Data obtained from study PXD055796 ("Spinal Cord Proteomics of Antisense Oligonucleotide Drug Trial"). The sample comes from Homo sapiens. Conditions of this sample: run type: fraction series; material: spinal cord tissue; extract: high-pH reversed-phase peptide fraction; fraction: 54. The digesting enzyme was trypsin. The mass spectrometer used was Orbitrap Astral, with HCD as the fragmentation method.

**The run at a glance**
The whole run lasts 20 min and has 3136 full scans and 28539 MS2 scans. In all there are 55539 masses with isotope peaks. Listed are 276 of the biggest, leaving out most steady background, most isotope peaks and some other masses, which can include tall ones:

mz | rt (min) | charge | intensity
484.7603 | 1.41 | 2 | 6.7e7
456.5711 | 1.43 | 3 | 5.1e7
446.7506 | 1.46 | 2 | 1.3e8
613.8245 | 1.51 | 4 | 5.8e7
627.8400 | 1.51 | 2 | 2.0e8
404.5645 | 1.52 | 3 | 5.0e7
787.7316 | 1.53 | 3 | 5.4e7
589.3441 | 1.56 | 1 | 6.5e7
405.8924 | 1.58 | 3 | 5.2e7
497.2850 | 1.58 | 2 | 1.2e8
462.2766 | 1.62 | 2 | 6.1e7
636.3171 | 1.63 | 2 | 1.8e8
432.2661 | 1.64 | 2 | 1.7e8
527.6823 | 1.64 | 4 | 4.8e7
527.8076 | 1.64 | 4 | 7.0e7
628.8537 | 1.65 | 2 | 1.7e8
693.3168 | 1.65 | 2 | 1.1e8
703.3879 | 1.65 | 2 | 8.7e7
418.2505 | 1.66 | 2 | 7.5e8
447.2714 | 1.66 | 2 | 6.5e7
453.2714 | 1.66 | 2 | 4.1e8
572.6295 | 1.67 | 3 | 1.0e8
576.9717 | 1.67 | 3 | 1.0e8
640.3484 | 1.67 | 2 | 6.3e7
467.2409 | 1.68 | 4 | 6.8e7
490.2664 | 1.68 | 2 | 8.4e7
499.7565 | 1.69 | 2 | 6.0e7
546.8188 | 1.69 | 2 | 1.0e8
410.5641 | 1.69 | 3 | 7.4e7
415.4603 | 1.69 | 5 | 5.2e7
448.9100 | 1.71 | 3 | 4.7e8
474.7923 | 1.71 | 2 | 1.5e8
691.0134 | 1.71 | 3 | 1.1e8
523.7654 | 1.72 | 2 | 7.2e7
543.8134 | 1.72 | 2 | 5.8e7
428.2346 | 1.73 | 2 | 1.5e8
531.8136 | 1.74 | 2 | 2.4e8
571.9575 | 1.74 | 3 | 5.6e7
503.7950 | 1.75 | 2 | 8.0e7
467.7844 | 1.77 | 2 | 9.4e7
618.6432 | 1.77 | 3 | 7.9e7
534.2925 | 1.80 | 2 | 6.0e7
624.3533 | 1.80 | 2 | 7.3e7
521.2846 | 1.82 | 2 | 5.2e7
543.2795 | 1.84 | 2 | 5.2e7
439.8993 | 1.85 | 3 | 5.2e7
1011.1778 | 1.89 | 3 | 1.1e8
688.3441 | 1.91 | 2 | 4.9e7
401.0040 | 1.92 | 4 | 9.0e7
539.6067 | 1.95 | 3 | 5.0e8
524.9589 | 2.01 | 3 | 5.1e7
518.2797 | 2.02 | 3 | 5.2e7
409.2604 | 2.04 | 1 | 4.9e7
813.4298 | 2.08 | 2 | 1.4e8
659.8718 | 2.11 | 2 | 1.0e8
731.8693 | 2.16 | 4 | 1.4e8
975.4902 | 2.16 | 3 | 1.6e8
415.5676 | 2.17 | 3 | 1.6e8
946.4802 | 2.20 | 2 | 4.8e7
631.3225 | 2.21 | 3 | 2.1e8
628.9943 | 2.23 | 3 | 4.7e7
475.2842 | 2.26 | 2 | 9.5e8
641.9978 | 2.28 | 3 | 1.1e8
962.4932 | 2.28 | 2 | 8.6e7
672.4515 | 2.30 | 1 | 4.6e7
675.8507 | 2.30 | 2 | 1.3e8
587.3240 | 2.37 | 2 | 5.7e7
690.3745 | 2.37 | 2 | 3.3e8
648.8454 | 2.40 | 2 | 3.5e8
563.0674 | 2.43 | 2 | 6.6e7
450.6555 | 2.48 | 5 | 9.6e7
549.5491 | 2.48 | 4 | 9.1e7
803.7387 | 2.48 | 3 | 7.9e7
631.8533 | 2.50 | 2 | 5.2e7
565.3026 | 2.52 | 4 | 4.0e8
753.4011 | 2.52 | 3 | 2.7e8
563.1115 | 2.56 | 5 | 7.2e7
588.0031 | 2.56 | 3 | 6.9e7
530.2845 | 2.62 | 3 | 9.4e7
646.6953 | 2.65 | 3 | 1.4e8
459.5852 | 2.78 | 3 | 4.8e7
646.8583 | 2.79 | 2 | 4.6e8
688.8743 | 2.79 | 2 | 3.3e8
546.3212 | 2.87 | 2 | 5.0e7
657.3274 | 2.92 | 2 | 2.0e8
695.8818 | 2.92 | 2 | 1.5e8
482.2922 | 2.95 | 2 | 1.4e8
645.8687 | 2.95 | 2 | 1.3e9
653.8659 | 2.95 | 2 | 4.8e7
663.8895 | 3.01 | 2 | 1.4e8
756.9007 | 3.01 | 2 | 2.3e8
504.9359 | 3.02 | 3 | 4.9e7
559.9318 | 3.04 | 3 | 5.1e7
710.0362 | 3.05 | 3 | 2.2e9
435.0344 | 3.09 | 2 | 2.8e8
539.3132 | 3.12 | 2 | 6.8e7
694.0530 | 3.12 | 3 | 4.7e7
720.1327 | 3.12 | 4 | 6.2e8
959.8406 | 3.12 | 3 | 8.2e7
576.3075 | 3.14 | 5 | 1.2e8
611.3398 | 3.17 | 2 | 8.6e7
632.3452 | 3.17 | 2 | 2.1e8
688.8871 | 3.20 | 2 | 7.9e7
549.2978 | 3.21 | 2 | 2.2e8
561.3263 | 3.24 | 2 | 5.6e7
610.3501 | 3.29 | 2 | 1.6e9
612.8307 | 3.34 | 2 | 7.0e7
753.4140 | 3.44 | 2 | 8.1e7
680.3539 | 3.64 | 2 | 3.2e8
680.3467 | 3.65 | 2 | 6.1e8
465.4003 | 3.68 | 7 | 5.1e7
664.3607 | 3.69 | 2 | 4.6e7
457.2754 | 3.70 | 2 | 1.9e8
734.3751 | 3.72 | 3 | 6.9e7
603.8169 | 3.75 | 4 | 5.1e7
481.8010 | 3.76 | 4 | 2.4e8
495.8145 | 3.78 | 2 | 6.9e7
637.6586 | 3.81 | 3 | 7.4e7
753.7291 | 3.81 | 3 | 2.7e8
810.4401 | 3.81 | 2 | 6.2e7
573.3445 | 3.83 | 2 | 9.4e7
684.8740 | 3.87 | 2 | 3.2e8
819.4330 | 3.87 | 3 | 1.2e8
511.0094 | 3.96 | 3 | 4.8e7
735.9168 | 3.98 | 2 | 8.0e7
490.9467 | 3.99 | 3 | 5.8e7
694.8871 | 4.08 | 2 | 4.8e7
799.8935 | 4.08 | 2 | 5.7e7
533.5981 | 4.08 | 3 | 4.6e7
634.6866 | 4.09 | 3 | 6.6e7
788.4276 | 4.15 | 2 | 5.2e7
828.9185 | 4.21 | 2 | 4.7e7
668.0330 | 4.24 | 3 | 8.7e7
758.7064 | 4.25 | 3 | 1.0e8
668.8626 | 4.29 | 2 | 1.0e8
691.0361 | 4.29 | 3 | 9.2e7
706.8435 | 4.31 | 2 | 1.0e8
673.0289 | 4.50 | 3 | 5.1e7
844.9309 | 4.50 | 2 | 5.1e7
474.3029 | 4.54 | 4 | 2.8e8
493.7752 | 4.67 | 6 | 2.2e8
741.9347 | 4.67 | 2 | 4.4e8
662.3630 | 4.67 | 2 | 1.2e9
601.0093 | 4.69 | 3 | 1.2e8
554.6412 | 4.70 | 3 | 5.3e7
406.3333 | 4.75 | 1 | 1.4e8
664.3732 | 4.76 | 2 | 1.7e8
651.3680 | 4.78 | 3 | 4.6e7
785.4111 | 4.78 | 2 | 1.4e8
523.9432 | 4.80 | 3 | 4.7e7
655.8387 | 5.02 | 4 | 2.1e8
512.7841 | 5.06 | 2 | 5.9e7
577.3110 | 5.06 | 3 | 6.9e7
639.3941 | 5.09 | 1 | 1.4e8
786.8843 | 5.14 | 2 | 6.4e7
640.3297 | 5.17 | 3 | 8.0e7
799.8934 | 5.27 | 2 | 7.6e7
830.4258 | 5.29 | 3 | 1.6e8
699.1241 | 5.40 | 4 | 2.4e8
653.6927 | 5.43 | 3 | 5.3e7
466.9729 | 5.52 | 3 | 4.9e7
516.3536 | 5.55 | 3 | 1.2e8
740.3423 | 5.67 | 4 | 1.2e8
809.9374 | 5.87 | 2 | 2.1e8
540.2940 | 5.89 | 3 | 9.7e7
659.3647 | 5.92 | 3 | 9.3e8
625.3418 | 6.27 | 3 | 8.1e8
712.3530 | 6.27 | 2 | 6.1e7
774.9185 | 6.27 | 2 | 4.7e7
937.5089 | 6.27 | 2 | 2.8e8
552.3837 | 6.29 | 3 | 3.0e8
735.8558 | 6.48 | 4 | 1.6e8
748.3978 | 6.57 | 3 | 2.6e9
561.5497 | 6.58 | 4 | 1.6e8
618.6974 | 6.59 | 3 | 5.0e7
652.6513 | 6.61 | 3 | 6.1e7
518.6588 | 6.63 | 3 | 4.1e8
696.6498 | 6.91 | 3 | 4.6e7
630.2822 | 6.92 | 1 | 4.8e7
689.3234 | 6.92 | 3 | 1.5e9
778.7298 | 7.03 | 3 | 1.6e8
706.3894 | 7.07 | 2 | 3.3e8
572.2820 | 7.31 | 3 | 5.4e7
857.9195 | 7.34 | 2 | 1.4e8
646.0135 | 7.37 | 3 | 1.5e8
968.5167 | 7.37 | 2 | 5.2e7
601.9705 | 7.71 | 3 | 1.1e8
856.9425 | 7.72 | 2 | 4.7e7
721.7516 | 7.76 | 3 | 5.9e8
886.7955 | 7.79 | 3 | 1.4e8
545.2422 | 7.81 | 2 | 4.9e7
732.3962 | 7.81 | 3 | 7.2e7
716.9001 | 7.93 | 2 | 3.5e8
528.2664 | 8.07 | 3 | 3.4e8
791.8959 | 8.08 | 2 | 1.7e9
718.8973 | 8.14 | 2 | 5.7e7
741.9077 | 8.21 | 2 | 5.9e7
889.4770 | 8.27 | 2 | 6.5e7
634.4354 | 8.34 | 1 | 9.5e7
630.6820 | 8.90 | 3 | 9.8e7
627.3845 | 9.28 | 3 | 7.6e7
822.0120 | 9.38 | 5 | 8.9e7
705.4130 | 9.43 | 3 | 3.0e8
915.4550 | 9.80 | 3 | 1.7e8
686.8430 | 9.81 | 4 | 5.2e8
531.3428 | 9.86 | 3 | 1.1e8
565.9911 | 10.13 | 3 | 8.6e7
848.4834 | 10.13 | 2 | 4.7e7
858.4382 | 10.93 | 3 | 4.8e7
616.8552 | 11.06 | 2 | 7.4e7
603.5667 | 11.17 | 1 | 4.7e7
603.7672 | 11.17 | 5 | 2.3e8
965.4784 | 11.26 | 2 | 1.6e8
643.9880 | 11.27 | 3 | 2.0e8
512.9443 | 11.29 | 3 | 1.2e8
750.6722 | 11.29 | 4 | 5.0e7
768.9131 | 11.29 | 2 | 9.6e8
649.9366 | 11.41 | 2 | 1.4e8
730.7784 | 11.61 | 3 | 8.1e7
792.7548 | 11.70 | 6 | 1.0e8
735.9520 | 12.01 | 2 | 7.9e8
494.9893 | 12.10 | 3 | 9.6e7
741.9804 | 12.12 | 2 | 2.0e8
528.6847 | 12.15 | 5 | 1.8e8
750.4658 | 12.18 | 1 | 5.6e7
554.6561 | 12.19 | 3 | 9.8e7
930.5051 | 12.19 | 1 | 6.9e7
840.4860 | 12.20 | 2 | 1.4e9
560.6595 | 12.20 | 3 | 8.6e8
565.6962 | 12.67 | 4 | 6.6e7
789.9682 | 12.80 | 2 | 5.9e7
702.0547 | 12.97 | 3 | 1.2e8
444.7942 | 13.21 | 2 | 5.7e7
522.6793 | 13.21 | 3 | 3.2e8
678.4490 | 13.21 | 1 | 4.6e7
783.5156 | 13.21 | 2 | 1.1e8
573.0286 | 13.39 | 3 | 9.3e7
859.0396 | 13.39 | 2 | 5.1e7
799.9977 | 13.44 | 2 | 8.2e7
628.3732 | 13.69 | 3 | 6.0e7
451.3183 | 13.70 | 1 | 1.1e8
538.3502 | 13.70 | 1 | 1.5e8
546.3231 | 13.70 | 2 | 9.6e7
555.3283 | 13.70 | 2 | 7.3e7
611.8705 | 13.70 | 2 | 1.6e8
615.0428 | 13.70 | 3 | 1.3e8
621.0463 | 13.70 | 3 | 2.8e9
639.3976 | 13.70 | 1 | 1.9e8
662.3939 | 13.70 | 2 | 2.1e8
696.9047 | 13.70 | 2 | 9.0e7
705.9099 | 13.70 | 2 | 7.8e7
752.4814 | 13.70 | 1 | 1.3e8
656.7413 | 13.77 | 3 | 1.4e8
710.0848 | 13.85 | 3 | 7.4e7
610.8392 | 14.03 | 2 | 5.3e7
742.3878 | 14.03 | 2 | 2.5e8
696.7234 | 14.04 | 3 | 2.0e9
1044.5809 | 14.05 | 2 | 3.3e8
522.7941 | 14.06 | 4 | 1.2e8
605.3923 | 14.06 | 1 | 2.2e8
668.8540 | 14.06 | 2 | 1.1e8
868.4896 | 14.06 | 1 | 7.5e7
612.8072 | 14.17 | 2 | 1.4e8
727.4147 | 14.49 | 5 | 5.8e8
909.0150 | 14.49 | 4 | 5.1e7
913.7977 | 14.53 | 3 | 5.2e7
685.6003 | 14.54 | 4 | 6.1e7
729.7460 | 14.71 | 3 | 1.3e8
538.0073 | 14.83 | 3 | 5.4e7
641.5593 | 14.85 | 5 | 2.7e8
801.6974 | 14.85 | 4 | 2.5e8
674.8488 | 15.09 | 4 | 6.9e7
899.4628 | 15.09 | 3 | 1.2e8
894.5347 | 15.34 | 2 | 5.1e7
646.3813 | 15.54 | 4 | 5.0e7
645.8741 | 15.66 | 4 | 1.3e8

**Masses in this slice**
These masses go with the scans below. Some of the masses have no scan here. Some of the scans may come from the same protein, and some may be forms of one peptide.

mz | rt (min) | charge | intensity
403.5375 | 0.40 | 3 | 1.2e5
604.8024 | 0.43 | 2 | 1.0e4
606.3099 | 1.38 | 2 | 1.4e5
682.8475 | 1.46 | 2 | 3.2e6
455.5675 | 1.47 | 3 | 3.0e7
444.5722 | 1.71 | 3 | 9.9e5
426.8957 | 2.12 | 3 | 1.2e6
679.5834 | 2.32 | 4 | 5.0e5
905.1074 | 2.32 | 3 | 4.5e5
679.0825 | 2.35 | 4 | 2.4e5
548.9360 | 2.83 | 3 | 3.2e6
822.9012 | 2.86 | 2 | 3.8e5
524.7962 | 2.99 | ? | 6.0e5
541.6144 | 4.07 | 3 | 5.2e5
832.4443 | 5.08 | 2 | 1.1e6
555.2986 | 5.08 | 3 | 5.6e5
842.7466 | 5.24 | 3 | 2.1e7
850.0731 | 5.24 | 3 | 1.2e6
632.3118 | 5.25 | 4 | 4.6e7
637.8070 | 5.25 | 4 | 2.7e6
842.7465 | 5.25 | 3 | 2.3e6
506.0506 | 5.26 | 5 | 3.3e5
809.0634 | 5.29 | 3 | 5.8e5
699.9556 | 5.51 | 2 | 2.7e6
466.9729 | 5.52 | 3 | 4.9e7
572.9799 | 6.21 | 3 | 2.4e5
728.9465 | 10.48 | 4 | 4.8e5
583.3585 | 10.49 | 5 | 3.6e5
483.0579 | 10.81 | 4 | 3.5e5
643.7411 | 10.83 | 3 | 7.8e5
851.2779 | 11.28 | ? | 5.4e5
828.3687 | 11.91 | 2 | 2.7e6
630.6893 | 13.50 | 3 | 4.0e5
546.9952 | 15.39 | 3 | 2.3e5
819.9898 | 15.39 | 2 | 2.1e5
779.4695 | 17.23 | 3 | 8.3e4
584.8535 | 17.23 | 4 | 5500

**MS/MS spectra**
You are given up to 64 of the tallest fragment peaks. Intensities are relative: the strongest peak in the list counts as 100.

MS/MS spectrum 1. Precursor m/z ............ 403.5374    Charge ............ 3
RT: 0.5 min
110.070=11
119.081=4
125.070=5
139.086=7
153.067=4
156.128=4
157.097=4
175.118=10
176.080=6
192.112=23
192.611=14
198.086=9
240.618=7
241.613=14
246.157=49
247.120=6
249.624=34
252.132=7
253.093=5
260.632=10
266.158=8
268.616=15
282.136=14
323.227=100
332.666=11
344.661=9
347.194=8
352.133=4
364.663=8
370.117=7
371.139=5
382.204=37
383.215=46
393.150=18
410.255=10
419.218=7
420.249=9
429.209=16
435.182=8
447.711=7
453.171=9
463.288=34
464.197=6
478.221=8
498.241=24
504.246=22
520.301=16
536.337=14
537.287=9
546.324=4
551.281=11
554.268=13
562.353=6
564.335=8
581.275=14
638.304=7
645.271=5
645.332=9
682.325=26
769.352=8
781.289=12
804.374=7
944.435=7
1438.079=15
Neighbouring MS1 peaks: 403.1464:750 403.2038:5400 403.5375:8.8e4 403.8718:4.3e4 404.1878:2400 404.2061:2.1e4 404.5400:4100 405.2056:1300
Match: (+304.21)-ASTM(+15.99)DHAR (very high)
Protein: Myelin basic protein (MBP, P02686)
Interpreted peaks: immonium H = 110.070; y1 = 175.118; y3^2+ = 192.112; y4-H2O^2+ = 240.618; y2 = 246.157; y4^2+ = 249.624; y6-H2O^2+ = 364.663; prec-CH4SO^3+ = 382.204; y3 = 383.215; b2 = 463.288; y4 = 498.241; a3 = 536.337; b3-H2O = 546.324; b3 = 564.335; y5-CH4SO = 581.275; y5 = 645.271; y6-CH4SO = 682.325

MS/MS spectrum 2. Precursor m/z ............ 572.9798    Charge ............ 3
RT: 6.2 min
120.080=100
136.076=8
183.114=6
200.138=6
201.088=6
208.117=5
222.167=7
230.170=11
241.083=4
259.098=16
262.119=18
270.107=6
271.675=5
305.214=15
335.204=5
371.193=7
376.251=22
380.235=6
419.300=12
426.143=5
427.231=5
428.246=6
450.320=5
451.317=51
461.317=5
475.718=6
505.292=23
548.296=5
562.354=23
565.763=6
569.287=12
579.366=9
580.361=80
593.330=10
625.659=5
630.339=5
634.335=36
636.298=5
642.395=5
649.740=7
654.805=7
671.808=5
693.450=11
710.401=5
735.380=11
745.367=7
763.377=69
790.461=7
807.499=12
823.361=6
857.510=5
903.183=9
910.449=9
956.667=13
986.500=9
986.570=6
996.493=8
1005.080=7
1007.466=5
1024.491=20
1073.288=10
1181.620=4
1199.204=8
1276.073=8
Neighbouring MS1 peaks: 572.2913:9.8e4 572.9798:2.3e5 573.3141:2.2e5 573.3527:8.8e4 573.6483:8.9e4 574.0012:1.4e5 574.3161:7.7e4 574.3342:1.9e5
Match: (+304.21)-AEEEFNIEK(+304.21) (very high)
Protein: V-type proton ATPase subunit E 1 (ATP6V1E1, P36543) (or a close relative)
Interpreted peaks: immonium F = 120.080; int(FN) = 262.119; whole tag = 305.214; b1 = 376.251; y1 = 451.317; b2 = 505.292; y2-H2O = 562.354; y2 = 580.361; b3 = 634.335; y3 = 693.450; a4 = 735.380; b4-H2O = 745.367; b4 = 763.377; y4-NH3 = 790.461; b5 = 910.449; a6 = 996.493; b6-NH3 = 1007.466; b6 = 1024.491

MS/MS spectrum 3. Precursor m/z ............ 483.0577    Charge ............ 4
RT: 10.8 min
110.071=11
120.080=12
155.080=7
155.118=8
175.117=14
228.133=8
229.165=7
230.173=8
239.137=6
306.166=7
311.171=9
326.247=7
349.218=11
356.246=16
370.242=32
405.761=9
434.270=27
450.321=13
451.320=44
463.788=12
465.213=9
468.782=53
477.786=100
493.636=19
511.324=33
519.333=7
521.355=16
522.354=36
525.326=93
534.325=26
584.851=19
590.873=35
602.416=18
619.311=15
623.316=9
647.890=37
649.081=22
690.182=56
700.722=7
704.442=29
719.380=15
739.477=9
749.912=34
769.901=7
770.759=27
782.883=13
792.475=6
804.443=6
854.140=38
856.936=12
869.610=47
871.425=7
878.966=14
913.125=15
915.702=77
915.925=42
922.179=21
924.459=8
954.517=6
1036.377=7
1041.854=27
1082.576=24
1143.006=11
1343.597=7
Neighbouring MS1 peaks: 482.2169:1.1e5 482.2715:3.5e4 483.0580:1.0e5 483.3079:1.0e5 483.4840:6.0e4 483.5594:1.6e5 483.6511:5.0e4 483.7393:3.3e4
Match: (+304.21)-LIAHAGSLLNLAK(+304.21) (very high)
Protein: Nucleolar protein 58 (NOP58, Q9Y2X3)
Interpreted peaks: immonium H = 110.071; int(LN) = 228.133; b4^2+ = 370.242; b5^2+ = 405.761; b6^2+ = 434.270; y1 = 451.320; b7-H2O^2+ = 468.782; b7^2+ = 477.786; y2 = 522.354; b8-H2O^2+ = 525.326; b8^2+ = 534.325; b9^2+ = 590.873; b3 = 602.416; b10^2+ = 647.890; b11^2+ = 704.442; b4 = 739.477

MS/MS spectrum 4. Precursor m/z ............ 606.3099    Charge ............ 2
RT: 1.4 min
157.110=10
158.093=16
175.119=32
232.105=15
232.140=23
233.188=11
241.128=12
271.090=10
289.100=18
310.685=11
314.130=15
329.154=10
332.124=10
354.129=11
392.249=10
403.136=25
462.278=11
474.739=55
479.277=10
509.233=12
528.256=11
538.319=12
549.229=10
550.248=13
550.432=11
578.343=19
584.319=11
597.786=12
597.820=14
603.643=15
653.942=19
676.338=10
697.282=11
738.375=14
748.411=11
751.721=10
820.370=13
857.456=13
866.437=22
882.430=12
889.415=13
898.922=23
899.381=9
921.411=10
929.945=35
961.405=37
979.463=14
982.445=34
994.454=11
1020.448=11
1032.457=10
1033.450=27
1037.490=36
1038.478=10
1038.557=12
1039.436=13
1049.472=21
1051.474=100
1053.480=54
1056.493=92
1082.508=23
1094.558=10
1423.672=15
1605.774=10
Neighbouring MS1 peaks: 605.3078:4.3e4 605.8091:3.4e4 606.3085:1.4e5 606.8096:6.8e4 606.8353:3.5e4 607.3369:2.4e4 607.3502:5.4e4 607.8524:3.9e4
Match: (+304.21)-SSVC(+57.02)QNGR (very high)
Protein: Sortilin (SORT1, Q99523)
Interpreted peaks: y1-NH3 = 158.093; y1 = 175.119; y2 = 232.140; y3-NH3 = 329.154; b1 = 392.249; b2 = 479.277; b3 = 578.343; prec-NH3^2+ = 597.786; b4 = 738.375; y7 = 820.370; b5 = 866.437; b7 = 1037.490

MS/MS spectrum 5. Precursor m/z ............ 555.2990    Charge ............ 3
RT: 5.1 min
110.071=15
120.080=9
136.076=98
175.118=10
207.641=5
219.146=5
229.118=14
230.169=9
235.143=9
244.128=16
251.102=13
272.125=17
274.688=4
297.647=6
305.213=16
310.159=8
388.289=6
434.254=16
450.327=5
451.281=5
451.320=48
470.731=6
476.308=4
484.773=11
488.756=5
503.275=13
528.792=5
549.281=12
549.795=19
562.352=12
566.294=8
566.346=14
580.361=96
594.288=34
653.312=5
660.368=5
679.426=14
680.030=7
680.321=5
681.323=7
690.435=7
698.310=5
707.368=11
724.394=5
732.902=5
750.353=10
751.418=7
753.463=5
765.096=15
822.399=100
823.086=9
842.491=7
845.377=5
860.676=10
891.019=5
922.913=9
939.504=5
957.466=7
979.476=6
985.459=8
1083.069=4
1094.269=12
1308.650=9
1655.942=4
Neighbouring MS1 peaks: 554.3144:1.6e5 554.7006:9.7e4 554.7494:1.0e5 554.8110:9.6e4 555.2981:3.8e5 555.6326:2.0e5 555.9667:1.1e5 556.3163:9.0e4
Match: (+304.21)-EC(+57.02)IDYVEK(+304.21) (very high)
Protein: RalA-binding protein 1 (RALBP1, Q15311)
Interpreted peaks: immonium Y = 136.076; int(ID) = 229.118; whole tag = 305.213; b1 = 434.254; y1 = 451.320; y2-H2O = 562.352; a2 = 566.294; y2 = 580.361; b2 = 594.288; y3 = 679.426; b3 = 707.368; b4 = 822.399; y4 = 842.491; y5-H2O = 939.504; a5 = 957.466; b5 = 985.459

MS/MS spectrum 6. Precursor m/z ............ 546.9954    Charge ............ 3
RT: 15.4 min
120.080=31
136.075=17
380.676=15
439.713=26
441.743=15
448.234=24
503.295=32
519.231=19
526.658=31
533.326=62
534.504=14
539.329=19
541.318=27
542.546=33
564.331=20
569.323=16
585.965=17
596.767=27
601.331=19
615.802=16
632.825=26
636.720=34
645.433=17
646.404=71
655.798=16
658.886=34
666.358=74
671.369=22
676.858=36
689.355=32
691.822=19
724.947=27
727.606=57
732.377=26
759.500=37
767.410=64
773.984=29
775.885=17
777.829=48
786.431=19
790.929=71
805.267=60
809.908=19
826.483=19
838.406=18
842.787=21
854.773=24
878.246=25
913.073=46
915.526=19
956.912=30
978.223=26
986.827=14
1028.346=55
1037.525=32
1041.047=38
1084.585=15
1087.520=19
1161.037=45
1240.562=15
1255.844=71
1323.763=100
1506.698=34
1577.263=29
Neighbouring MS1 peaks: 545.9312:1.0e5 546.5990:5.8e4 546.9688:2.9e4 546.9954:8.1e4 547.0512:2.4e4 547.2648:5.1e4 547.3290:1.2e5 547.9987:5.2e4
Match: (+304.21)-LDLLITYLNTR (very high)
Protein: Caspase-8 (CASP8, Q14790)
Interpreted peaks: immonium Y = 136.075; y4 = 503.295; b2 = 533.326; prec-NH3^3+ = 541.318; b3 = 646.404; y5 = 666.358; b4 = 759.500; y6 = 767.410

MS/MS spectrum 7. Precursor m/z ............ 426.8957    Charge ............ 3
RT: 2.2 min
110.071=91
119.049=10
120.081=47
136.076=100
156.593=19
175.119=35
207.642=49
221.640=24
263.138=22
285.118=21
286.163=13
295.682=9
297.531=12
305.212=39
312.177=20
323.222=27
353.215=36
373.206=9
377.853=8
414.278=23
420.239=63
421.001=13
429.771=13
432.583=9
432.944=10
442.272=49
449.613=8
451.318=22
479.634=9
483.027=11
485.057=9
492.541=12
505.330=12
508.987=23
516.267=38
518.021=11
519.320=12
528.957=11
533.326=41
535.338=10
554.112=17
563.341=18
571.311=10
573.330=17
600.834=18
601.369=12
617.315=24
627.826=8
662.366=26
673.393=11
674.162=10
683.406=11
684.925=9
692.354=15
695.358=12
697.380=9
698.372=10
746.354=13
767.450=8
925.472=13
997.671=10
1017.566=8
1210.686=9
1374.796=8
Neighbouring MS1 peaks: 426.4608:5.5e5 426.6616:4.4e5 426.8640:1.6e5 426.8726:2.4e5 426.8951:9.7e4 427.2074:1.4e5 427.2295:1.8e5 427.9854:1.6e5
Match: (+304.21)-DIETGFHR (very high)
Protein: Protein SGT1 homolog (SUGT1, Q9Y2Z0)
Interpreted peaks: immonium H = 110.071; immonium F = 120.081; y2^2+ = 156.593; y1 = 175.119; whole tag = 305.212; y2 = 312.177; b1 = 420.239; a2 = 505.330; y4 = 516.267; b2 = 533.326; y5 = 617.315; b3 = 662.366; y6 = 746.354

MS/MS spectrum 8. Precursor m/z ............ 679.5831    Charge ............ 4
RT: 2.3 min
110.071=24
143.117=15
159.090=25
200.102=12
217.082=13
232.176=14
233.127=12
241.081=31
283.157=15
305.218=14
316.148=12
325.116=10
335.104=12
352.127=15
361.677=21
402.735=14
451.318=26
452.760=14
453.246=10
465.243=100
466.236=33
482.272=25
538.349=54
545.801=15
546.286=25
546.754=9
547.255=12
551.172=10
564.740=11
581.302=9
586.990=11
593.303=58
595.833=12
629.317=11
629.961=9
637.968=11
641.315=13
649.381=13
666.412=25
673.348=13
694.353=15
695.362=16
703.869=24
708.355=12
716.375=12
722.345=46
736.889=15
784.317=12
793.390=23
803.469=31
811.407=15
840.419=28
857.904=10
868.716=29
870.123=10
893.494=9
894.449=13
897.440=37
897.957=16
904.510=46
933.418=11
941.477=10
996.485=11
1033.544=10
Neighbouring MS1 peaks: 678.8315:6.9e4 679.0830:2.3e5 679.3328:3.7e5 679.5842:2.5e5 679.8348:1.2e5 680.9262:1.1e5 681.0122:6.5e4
Match: (+304.21)-C(+57.02)QEAQNGSESEVWTHQSK(+304.21) with an M+2 precursor (very high)
Protein: Protein SGT1 homolog (SUGT1, Q9Y2Z0)
Interpreted peaks: immonium H = 110.071; immonium W = 159.090; int(AQ) = 200.102; int(SE) = 217.082; int(SEV) = 316.148; y1 = 451.318; y5^2+ = 452.760; b1 = 465.243; y2 = 538.349; y6^2+ = 545.801; b2 = 593.303; y3-NH3 = 649.381; y3 = 666.412; a3 = 694.353; a3 isotope = 695.362; b3 = 722.345; b4 = 793.390; y4 = 803.469; y11^2+ = 811.407; y5 = 904.510; y15^2+ = 996.485

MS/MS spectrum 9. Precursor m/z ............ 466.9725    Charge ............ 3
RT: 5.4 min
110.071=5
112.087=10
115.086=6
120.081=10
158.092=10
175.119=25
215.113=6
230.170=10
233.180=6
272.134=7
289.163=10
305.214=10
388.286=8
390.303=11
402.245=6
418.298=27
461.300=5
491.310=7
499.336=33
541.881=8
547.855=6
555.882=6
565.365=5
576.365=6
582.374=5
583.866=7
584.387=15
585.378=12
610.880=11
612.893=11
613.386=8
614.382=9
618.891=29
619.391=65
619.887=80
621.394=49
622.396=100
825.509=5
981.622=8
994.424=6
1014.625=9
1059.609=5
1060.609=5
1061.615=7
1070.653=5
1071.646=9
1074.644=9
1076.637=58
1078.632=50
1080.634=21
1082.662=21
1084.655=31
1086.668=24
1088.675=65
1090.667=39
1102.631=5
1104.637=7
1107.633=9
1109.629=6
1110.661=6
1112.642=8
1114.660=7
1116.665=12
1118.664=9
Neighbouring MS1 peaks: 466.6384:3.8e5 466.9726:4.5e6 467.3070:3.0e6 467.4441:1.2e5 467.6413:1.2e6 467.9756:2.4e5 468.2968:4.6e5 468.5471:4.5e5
Match: (+304.21)-IFK(+304.21)LGGR (very high)
Protein: Myelin basic protein (MBP, P02686)
Interpreted peaks: immonium R-NH3 = 112.087; immonium F = 120.081; y1-NH3 = 158.092; y1 = 175.119; y2-NH3 = 215.113; y3-NH3 = 272.134; y3 = 289.163; whole tag = 305.214; a1 = 390.303; y4 = 402.245; b1 = 418.298; prec-NH3^3+ = 461.300; y6^2+ = 491.310; b3^2+ = 499.336; b4^2+ = 555.882; b2 = 565.365; b5^2+ = 584.387; b6^2+ = 612.893; y6 = 981.622

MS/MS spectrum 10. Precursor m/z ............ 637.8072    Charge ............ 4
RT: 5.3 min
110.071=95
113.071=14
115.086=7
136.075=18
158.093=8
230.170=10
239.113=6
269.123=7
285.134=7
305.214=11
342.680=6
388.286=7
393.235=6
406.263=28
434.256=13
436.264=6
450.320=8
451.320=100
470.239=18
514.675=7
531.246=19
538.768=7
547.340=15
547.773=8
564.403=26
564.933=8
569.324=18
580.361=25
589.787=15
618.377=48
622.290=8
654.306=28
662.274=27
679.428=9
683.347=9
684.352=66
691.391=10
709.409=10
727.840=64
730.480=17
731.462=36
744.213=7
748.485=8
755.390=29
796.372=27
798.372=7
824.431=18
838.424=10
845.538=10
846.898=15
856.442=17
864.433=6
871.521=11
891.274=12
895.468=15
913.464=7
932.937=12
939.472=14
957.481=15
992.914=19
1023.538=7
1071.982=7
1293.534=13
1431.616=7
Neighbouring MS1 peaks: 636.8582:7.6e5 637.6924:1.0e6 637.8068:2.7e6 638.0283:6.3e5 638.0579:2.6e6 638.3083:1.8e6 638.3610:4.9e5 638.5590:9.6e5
Match: (+304.21)-TYDATTHFETTC(+57.02)DDIK(+304.21) with a sodium ion in place of a proton (+21.982 Da) (unlocalised) (high)
Protein: Rab GDP dissociation inhibitor beta (GDI2, P50395)
Interpreted peaks: immonium H = 110.071; immonium Y = 136.075; int(TH) = 239.113; int(HF) = 285.134; whole tag = 305.214; b1 = 406.263; y1 = 451.320; y10^3+ = 531.246; b7-H2O^2+ = 538.768; b7^2+ = 547.773; y2 = 564.403; y11^3+ = 564.933; b2 = 569.324; y7^2+ = 589.787; y13^3+ = 622.290; y8^2+ = 654.306; y3 = 679.428; b3 = 684.352; y9^2+ = 727.840; b4 = 755.390; y10^2+ = 796.372; b5-H2O = 838.424; y11^2+ = 846.898; b5 = 856.442; y13^2+ = 932.937; b6-H2O = 939.472; b6 = 957.481; b14^2+ = 992.914; y15^2+ = 1071.982

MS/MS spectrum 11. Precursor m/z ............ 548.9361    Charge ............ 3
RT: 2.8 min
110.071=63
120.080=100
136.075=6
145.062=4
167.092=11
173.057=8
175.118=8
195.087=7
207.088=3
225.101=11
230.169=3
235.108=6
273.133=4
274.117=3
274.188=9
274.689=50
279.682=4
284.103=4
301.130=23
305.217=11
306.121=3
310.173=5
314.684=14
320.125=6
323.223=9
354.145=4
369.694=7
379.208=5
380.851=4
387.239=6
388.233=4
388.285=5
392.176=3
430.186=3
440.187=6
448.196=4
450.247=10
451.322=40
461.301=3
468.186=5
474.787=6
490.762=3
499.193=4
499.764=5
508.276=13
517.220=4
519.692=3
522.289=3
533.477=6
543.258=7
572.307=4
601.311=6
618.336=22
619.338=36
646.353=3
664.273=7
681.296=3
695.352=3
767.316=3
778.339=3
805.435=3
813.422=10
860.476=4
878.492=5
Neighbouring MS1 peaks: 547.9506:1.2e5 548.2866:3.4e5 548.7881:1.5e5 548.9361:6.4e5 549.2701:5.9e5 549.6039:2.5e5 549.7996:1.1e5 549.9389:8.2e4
Match: GDFFYHSENPK(+304.21) (very high)
Protein: Transmembrane protein 43 (TMEM43, Q9BTV4)
Interpreted peaks: immonium H = 110.071; immonium F = 120.080; immonium Y = 136.075; a2 = 145.062; b2 = 173.057; int(HS-H2O) = 207.088; int(HS) = 225.101; int(YH-CO) = 273.133; y2^2+ = 274.689; int(YH) = 301.130; whole tag = 305.217; b3 = 320.125; int(HSE) = 354.145; int(FYH) = 448.196; y1 = 451.322; int(HSEN) = 468.186; y6-NH3^2+ = 499.764; y6^2+ = 508.276; prec-NH3^3+ = 543.258; b6 = 767.316; y5-H2O = 860.476; y5 = 878.492

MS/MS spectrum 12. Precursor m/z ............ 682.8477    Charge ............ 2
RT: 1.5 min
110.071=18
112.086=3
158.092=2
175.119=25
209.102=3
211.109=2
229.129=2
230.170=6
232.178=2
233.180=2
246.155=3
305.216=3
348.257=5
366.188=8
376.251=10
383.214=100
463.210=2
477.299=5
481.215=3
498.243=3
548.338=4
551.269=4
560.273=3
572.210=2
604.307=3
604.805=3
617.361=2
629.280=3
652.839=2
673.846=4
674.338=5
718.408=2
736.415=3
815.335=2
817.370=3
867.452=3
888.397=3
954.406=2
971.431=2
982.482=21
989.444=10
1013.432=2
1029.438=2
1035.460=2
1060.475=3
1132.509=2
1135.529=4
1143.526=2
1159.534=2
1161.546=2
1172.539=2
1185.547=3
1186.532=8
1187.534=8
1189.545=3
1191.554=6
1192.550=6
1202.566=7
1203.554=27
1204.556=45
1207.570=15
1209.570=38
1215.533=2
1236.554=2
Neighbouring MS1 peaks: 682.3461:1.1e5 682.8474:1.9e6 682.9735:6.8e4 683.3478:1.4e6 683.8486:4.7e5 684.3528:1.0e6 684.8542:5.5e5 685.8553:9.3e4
Relative to scan 1, this peptide measures about 156.09 Da heavier. Recurring here: scan 1's y1, y2, y3 and y4.
Match: (+304.21)-ATASTMDHAR (very high)
Protein: Myelin basic protein (MBP, P02686)
Interpreted peaks: immonium H = 110.071; immonium R-NH3 = 112.086; y1-NH3 = 158.092; y1 = 175.119; int(HA) = 209.102; y2-NH3 = 229.129; y2 = 246.155; whole tag = 305.216; a1 = 348.257; y3-NH3 = 366.188; b1 = 376.251; y3 = 383.214; b2 = 477.299; y4-NH3 = 481.215; y4 = 498.243; b3 = 548.338; b8-H2O^2+ = 551.269; b8^2+ = 560.273; b4-H2O = 617.361; y5 = 629.280; prec-H2O^2+ = 673.846; prec-NH3^2+ = 674.338; b5-H2O = 718.408; b5 = 736.415; y7 = 817.370; b6 = 867.452; y8 = 888.397; y9-H2O = 971.431; b7 = 982.482; y9 = 989.444

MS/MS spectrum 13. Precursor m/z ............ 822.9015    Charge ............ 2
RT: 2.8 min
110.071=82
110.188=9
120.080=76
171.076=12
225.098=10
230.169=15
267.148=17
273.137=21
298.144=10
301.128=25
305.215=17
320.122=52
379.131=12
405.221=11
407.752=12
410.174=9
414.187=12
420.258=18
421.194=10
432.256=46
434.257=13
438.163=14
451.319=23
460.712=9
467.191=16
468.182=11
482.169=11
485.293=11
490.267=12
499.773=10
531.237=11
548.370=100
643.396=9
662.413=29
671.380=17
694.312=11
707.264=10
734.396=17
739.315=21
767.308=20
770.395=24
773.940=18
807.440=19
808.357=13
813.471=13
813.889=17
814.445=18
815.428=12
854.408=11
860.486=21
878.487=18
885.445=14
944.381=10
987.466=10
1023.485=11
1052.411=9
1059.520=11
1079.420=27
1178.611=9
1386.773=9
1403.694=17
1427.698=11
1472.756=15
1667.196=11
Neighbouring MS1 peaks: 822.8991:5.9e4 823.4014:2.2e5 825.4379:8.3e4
Same neutral mass as scan 11, at another charge and at about the same time. The peaks in common include that scan's b3, b6, y1 and y5.
Match: GDFFYHSENPK(+304.21) (very high)
Protein: Transmembrane protein 43 (TMEM43, Q9BTV4)
Interpreted peaks: immonium H = 110.071; immonium F = 120.080; int(HS) = 225.098; int(YH) = 301.128; whole tag = 305.215; b3 = 320.122; y1 = 451.319; b4 = 467.191; int(HSEN) = 468.182; y2 = 548.370; y3 = 662.413; a6 = 739.315; b6 = 767.308; prec-H2O^2+ = 813.889; y5 = 878.487; b9-H2O = 1079.420; y7 = 1178.611; y9 = 1472.756

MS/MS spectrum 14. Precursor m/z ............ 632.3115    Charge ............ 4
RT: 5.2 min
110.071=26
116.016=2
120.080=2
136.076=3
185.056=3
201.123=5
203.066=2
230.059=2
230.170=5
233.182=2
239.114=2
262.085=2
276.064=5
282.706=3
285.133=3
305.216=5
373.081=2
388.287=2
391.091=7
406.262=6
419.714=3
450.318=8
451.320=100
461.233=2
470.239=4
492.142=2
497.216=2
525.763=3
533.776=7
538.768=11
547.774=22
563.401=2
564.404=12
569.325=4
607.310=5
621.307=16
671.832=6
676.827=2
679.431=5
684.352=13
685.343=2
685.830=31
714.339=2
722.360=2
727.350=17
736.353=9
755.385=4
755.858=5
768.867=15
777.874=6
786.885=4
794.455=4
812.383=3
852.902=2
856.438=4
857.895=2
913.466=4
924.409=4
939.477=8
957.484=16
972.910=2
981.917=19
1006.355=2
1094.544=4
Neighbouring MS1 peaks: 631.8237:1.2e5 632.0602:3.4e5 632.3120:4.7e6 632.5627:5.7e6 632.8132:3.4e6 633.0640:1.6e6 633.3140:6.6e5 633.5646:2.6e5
Compared with scan 10, the neutral mass is about 21.98 Da lighter. The peaks in common include that scan's b3, b4, b5, b6, b7^2+, y1, y2 and y3. Moved by the same mass, divided by the ion's charge: that scan's b14^2+ to 981.917.
Match: (+304.21)-TYDATTHFETTC(+57.02)DDIK(+304.21) (very high)
Protein: Rab GDP dissociation inhibitor beta (GDI2, P50395)
Interpreted peaks: immonium H = 110.071; immonium F = 120.080; immonium Y = 136.076; int(TH) = 239.114; int(TC(+57.02)) = 262.085; int(C(+57.02)D) = 276.064; y2^2+ = 282.706; int(HF) = 285.133; whole tag = 305.216; int(C(+57.02)DD) = 391.091; b1 = 406.262; y1 = 451.320; int(TC(+57.02)DD) = 492.142; b7-H2O^2+ = 538.768; b7^2+ = 547.774; y2 = 564.404; b2 = 569.325; b8^2+ = 621.307; b9-H2O^2+ = 676.827; y3 = 679.431; b3 = 684.352; b9^2+ = 685.830; b10-H2O^2+ = 727.350; b10^2+ = 736.353; b4 = 755.385; b11-H2O^2+ = 777.874; b11^2+ = 786.885; y4 = 794.455; b5 = 856.438; b12-H2O^2+ = 857.895; b13^2+ = 924.409; b6-H2O = 939.477; b6 = 957.484; b14-H2O^2+ = 972.910; b14^2+ = 981.917; b7 = 1094.544

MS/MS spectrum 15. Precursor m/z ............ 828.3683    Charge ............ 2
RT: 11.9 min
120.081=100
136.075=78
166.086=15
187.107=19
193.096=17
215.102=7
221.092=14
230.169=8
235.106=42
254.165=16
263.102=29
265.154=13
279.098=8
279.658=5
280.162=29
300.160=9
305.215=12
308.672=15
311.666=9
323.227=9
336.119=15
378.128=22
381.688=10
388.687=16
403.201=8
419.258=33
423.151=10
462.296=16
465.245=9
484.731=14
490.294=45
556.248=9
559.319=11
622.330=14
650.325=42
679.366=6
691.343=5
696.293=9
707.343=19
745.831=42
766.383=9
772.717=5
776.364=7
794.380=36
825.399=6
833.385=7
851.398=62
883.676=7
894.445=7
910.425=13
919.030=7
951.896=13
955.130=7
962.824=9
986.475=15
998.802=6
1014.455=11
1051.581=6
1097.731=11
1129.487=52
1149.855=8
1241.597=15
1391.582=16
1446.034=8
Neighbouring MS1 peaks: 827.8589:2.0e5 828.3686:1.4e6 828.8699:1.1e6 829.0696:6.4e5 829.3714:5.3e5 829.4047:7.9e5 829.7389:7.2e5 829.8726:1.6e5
Match: unidentified

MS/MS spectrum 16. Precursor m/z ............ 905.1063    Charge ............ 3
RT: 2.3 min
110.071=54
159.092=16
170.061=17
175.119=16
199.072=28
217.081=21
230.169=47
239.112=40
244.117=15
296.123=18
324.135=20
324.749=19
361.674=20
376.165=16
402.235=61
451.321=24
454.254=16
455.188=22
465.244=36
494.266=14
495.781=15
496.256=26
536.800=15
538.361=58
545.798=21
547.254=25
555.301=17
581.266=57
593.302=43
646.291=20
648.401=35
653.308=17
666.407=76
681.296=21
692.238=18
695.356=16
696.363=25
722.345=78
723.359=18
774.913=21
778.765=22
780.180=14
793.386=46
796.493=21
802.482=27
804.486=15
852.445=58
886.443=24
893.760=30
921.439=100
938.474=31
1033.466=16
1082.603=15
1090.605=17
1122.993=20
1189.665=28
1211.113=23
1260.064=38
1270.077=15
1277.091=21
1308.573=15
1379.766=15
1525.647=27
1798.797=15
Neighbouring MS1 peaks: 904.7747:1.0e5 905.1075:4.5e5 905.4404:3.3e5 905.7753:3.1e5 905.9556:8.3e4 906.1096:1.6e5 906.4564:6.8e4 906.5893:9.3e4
Match: (+304.21)-C(+57.02)QEAQNGSESEVWTHQSK(+304.21) (very high)
Protein: Protein SGT1 homolog (SUGT1, Q9Y2Z0)
Interpreted peaks: immonium H = 110.071; immonium W = 159.092; int(SE-H2O) = 199.072; int(SE) = 217.081; int(TH) = 239.112; y4^2+ = 402.235; y1 = 451.321; b1 = 465.244; y6-H2O^2+ = 536.800; y2 = 538.361; y6^2+ = 545.798; b2 = 593.302; y3-H2O = 648.401; y3 = 666.407; b3 = 722.345; b4 = 793.386; b5 = 921.439; y6 = 1090.605; b17-H2O^2+ = 1122.993; y7 = 1189.665; b9 = 1308.573

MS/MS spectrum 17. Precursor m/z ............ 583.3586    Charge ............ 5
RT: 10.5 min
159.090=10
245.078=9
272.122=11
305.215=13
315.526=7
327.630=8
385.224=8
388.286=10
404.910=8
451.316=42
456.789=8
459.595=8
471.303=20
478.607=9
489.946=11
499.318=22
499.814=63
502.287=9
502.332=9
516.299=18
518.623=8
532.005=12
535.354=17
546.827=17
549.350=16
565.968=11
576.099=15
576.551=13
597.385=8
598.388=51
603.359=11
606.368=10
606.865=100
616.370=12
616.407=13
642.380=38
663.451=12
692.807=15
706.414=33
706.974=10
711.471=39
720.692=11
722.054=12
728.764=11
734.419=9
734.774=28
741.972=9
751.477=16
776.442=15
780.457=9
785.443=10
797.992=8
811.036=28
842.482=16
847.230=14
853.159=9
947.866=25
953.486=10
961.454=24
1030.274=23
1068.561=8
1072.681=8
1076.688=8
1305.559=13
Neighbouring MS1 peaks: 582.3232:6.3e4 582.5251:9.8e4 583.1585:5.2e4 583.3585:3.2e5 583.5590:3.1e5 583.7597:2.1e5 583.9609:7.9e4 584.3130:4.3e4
Match: (+304.21)-GFK(+304.21)GVDAQGTLSK(+304.21)IFK(+304.21) (very high)
Protein: Myelin basic protein (MBP, P02686)
Interpreted peaks: int(GVD) = 272.122; whole tag = 305.215; y1 = 451.316; b3^2+ = 471.303; b4^2+ = 499.814; b5^2+ = 549.350; y2 = 598.388; b6^2+ = 606.865; b7^2+ = 642.380; y6-H2O^2+ = 663.451; b8^2+ = 706.414; y3 = 711.471; b13^3+ = 734.774; y8^2+ = 751.477; b10-H2O^2+ = 776.442; b10^2+ = 785.443

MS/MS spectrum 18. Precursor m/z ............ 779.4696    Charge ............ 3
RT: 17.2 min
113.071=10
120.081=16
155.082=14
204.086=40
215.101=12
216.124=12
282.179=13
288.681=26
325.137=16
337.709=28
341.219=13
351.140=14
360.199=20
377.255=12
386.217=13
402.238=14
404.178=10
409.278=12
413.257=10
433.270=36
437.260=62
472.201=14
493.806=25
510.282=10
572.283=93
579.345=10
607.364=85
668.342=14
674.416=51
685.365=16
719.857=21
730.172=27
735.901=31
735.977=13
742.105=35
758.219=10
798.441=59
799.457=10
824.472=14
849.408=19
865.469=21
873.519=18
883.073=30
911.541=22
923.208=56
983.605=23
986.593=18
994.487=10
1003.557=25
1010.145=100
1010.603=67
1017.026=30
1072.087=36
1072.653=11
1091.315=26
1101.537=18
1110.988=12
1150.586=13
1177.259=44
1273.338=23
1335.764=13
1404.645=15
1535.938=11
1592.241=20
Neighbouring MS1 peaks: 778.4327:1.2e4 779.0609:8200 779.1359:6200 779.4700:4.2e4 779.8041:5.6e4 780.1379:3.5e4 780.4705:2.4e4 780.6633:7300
Match: (+304.21)-QQLQALNLLVILLPDANR (very high)
Protein: Rho GTPase-activating protein 18 (ARHGAP18, Q8N392)
Interpreted peaks: int(LNL) = 341.219; y3 = 360.199; b1 = 433.270; y5 = 572.283; y6-NH3 = 668.342; b3 = 674.416; y6 = 685.365; y7 = 798.441; b5 = 873.519; y8 = 911.541; b6 = 986.593; y9 = 1010.603

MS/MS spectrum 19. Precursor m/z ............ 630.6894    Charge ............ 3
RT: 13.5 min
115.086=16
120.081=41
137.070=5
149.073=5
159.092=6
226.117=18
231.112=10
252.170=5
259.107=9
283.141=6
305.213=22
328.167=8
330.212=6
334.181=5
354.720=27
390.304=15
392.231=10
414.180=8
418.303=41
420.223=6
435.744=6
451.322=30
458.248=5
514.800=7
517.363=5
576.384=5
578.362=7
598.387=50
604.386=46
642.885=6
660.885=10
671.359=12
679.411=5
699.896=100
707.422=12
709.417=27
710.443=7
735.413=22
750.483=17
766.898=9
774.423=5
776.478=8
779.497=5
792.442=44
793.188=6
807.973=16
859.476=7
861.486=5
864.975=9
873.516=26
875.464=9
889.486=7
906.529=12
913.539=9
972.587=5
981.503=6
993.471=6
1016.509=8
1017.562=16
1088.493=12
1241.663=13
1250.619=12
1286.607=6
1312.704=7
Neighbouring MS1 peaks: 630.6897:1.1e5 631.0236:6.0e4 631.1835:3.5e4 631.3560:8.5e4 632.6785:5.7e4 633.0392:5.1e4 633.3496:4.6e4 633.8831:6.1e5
Match: (+304.21)-LWMGPQFQFK(+304.21) (very high)
Protein: BCAS3 microtubule associated cell migration factor (BCAS3, Q9H6U6)
Interpreted peaks: immonium F = 120.081; immonium W = 159.092; int(GPQ) = 283.141; whole tag = 305.213; a1 = 390.304; int(MGPQ) = 414.180; b1 = 418.303; y1 = 451.322; a2 = 576.384; y2 = 598.387; b2 = 604.386; a3 = 707.422; y3-NH3 = 709.417; b3 = 735.413; b4-H2O = 774.423; b4 = 792.442; y4 = 873.516; b5 = 889.486; b6 = 1017.562

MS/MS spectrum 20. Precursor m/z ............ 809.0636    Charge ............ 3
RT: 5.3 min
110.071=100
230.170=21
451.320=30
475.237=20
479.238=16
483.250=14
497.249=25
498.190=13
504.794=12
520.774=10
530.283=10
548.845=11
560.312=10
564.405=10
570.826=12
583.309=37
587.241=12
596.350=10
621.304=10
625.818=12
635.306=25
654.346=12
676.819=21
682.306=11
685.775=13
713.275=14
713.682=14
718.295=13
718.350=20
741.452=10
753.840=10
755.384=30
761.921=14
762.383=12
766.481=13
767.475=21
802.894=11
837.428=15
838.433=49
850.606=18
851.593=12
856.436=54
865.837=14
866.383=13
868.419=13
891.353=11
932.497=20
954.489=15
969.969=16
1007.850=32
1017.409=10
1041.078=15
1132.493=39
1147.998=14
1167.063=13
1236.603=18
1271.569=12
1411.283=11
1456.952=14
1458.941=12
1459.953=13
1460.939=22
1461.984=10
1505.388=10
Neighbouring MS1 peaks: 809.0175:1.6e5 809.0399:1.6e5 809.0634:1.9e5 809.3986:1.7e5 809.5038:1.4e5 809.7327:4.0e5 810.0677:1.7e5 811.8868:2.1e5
Against scan 14, this peptide measures about 101.05 Da lighter. Recurring here: scan 14's y1 and y2. Moved by the same mass, divided by the ion's charge: that scan's b3 to 583.309 (b2 here), b4 to 654.346 (b3 here), b5 to 755.384 (b4 here), b6 to 856.436 (b5 here), b7^2+ to 497.249 (b6^2+ here).
Match: (+304.21)-YDATTHFETTC(+57.02)DDIK(+304.21) (very high)
Protein: Rab GDP dissociation inhibitor beta (GDI2, P50395)
Interpreted peaks: immonium H = 110.071; y1 = 451.320; b6^2+ = 497.249; y2 = 564.405; b2 = 583.309; b8^2+ = 635.306; b3 = 654.346; b9-H2O^2+ = 676.819; b4 = 755.384; b5-H2O = 838.433; b5 = 856.436; y5 = 954.489

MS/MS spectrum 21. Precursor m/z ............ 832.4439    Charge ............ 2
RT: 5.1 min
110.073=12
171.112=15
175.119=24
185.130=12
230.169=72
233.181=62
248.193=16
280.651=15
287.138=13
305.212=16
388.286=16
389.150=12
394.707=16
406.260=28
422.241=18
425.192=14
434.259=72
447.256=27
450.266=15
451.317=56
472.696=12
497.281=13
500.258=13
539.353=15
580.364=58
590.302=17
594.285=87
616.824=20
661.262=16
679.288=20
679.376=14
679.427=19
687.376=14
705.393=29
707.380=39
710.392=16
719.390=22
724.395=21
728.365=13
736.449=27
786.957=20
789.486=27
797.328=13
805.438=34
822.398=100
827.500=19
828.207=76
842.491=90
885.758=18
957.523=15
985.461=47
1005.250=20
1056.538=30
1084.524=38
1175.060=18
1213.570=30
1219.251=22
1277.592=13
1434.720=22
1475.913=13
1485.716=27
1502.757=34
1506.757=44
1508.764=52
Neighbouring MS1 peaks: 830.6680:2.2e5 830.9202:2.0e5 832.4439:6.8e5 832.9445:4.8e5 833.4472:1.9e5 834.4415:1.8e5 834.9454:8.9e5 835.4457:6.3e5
Same neutral mass as scan 5, in a different charge state and at about the same time. Recurring here: scan 5's b2, b3, b4, b5, y1, y2, y3 and y4.
Match: (+304.21)-EC(+57.02)IDYVEK(+304.21) (very high)
Protein: RalA-binding protein 1 (RALBP1, Q15311)
Interpreted peaks: whole tag = 305.212; int(C(+57.02)ID) = 389.150; a1 = 406.260; b1 = 434.259; y1 = 451.317; y2 = 580.364; b2 = 594.285; a3 = 679.376; y3 = 679.427; b3 = 707.380; b4 = 822.398; y4 = 842.491; y5 = 957.523; b5 = 985.461; a6 = 1056.538; b6 = 1084.524; b7 = 1213.570

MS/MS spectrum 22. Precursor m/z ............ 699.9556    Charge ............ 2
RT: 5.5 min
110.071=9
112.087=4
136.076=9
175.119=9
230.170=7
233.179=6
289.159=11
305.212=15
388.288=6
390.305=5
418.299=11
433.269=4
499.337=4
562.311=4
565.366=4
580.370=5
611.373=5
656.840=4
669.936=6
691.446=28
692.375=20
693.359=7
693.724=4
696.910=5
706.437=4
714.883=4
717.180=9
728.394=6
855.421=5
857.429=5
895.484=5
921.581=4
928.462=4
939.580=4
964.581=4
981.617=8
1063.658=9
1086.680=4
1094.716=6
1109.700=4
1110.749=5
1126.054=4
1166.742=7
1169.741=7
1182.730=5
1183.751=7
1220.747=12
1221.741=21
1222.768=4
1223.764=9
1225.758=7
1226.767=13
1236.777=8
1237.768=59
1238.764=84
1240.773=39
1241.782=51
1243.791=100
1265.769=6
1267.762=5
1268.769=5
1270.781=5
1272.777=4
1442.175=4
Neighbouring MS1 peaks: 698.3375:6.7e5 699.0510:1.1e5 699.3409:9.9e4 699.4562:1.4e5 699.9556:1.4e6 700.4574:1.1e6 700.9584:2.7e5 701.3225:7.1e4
The same neutral mass as scan 9, in a different charge state and at about the same time. Shared peaks include that scan's b1, b2, y1, y3 and y6.
Match: (+304.21)-IFK(+304.21)LGGR (high)
Protein: Myelin basic protein (MBP, P02686)
Interpreted peaks: immonium R-NH3 = 112.087; y1 = 175.119; y3 = 289.159; whole tag = 305.212; a1 = 390.305; b1 = 418.299; b2 = 565.366; prec-NH3^2+ = 691.446; y6-NH3 = 964.581; y6 = 981.617; b4 = 1110.749

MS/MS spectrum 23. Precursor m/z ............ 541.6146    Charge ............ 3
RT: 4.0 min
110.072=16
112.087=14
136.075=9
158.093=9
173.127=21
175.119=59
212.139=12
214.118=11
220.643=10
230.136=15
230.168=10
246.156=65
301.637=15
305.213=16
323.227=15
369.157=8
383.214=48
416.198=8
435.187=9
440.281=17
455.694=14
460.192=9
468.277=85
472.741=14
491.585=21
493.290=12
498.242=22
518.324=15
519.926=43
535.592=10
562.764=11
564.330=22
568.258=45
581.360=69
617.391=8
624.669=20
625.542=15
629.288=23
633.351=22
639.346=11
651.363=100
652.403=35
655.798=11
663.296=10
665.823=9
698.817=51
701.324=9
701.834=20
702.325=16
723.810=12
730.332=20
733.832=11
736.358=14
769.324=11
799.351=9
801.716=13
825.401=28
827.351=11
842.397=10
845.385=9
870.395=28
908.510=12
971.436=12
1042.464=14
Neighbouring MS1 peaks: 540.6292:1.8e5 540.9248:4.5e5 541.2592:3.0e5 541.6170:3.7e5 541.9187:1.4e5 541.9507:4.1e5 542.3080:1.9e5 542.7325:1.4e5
Relative to scan 12, the neutral mass is about 258.14 Da heavier. Shared peaks include scan 12's y1, y2, y3, y4 and y5.
Match: (+304.21)-YLATAS(-18.01)TMDHAR (moderate)
Protein: Myelin basic protein (MBP, P02686), if the peptide is right
Interpreted peaks: immonium H = 110.072; immonium R-NH3 = 112.087; immonium Y = 136.075; y1-NH3 = 158.093; y1 = 175.119; y2 = 246.156; whole tag = 305.213; y3 = 383.214; a1 = 440.281; b1 = 468.277; y4 = 498.242; b2 = 581.360; y5 = 629.288; b3 = 652.403; y6 = 730.332; y7 = 799.351; y8 = 870.395; y9 = 971.436; y10 = 1042.464

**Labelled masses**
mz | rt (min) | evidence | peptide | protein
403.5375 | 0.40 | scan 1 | (+304.21)-ASTM(+15.99)DHAR | MBP
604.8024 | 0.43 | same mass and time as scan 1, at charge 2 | (+304.21)-ASTM(+15.99)DHAR | MBP
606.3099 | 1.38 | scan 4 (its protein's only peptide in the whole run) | (+304.21)-SSVC(+57.02)QNGR | SORT1 (rests on one peptide)
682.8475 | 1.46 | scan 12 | (+304.21)-ATASTMDHAR | MBP
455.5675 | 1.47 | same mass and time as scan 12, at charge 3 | (+304.21)-ATASTMDHAR | MBP
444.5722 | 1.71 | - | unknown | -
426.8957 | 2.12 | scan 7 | (+304.21)-DIETGFHR | SUGT1
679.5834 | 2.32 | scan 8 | (+304.21)-C(+57.02)QEAQNGSESEVWTHQSK(+304.21) with an M+2 precursor | SUGT1
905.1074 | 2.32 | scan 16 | (+304.21)-C(+57.02)QEAQNGSESEVWTHQSK(+304.21) | SUGT1
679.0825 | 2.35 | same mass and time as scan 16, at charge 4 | (+304.21)-C(+57.02)QEAQNGSESEVWTHQSK(+304.21) | SUGT1
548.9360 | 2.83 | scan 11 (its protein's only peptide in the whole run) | GDFFYHSENPK(+304.21) | TMEM43 (rests on one peptide)
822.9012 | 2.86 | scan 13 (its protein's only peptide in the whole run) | GDFFYHSENPK(+304.21) | TMEM43 (rests on one peptide)
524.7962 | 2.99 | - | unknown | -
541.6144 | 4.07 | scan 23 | (+304.21)-YLATAS(-18.01)TMDHAR (uncertain) | MBP, if the peptide is right
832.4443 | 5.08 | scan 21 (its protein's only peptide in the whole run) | (+304.21)-EC(+57.02)IDYVEK(+304.21) | RALBP1 (rests on one peptide)
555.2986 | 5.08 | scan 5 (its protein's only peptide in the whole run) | (+304.21)-EC(+57.02)IDYVEK(+304.21) | RALBP1 (rests on one peptide)
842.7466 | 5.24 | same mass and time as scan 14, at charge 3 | (+304.21)-TYDATTHFETTC(+57.02)DDIK(+304.21) | GDI2
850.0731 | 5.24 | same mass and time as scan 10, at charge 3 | (+304.21)-TYDATTHFETTC(+57.02)DDIK(+304.21) with a sodium ion in place of a proton (+21.982 Da); the site is not settled | GDI2
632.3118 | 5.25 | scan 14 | (+304.21)-TYDATTHFETTC(+57.02)DDIK(+304.21) | GDI2
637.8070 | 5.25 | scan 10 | (+304.21)-TYDATTHFETTC(+57.02)DDIK(+304.21) + a sodium ion in place of a proton (+21.982 Da) (site open) | GDI2
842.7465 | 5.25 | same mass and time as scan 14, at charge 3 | (+304.21)-TYDATTHFETTC(+57.02)DDIK(+304.21) | GDI2
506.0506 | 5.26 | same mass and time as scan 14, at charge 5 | (+304.21)-TYDATTHFETTC(+57.02)DDIK(+304.21) | GDI2
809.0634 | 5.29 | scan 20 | (+304.21)-YDATTHFETTC(+57.02)DDIK(+304.21) | GDI2
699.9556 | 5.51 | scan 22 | (+304.21)-IFK(+304.21)LGGR | MBP
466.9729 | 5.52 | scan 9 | (+304.21)-IFK(+304.21)LGGR | MBP
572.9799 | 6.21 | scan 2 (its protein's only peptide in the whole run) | (+304.21)-AEEEFNIEK(+304.21) | ATP6V1E1 (or a close relative) (rests on one peptide)
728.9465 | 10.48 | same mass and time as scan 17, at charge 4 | (+304.21)-GFK(+304.21)GVDAQGTLSK(+304.21)IFK(+304.21) | MBP
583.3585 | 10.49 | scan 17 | (+304.21)-GFK(+304.21)GVDAQGTLSK(+304.21)IFK(+304.21) | MBP
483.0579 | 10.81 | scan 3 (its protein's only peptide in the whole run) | (+304.21)-LIAHAGSLLNLAK(+304.21) | NOP58 (rests on one peptide)
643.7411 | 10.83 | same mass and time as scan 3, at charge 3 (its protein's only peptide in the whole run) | (+304.21)-LIAHAGSLLNLAK(+304.21) | NOP58 (rests on one peptide)
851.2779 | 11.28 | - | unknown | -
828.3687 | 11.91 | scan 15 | unknown | -
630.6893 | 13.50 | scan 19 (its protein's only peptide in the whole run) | (+304.21)-LWMGPQFQFK(+304.21) | BCAS3 (rests on one peptide)
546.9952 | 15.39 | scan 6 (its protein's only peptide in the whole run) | (+304.21)-LDLLITYLNTR | CASP8 (rests on one peptide)
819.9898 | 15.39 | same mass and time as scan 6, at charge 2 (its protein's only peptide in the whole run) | (+304.21)-LDLLITYLNTR | CASP8 (rests on one peptide)
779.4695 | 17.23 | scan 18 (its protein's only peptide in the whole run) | (+304.21)-QQLQALNLLVILLPDANR | ARHGAP18 (rests on one peptide)
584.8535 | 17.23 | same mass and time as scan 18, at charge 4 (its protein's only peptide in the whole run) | (+304.21)-QQLQALNLLVILLPDANR | ARHGAP18 (rests on one peptide)

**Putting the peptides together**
- Scans 1, 9, 12, 17 and 22: 4 peptides of Myelin basic protein (MBP, P02686). These scans cover residues 150-159 and 274-293 of its 304 residues. Scan 23 may belong here too.
- Scans 7, 8 and 16: 2 peptides of Protein SGT1 homolog (SUGT1, Q9Y2Z0). These scans cover residues 109-116 and 154-171 of its 365 residues.
- Scans 10, 14 and 20: 2 peptides of Rab GDP dissociation inhibitor beta (GDI2, P50395). These scans cover residues 403-418 of its 445 residues.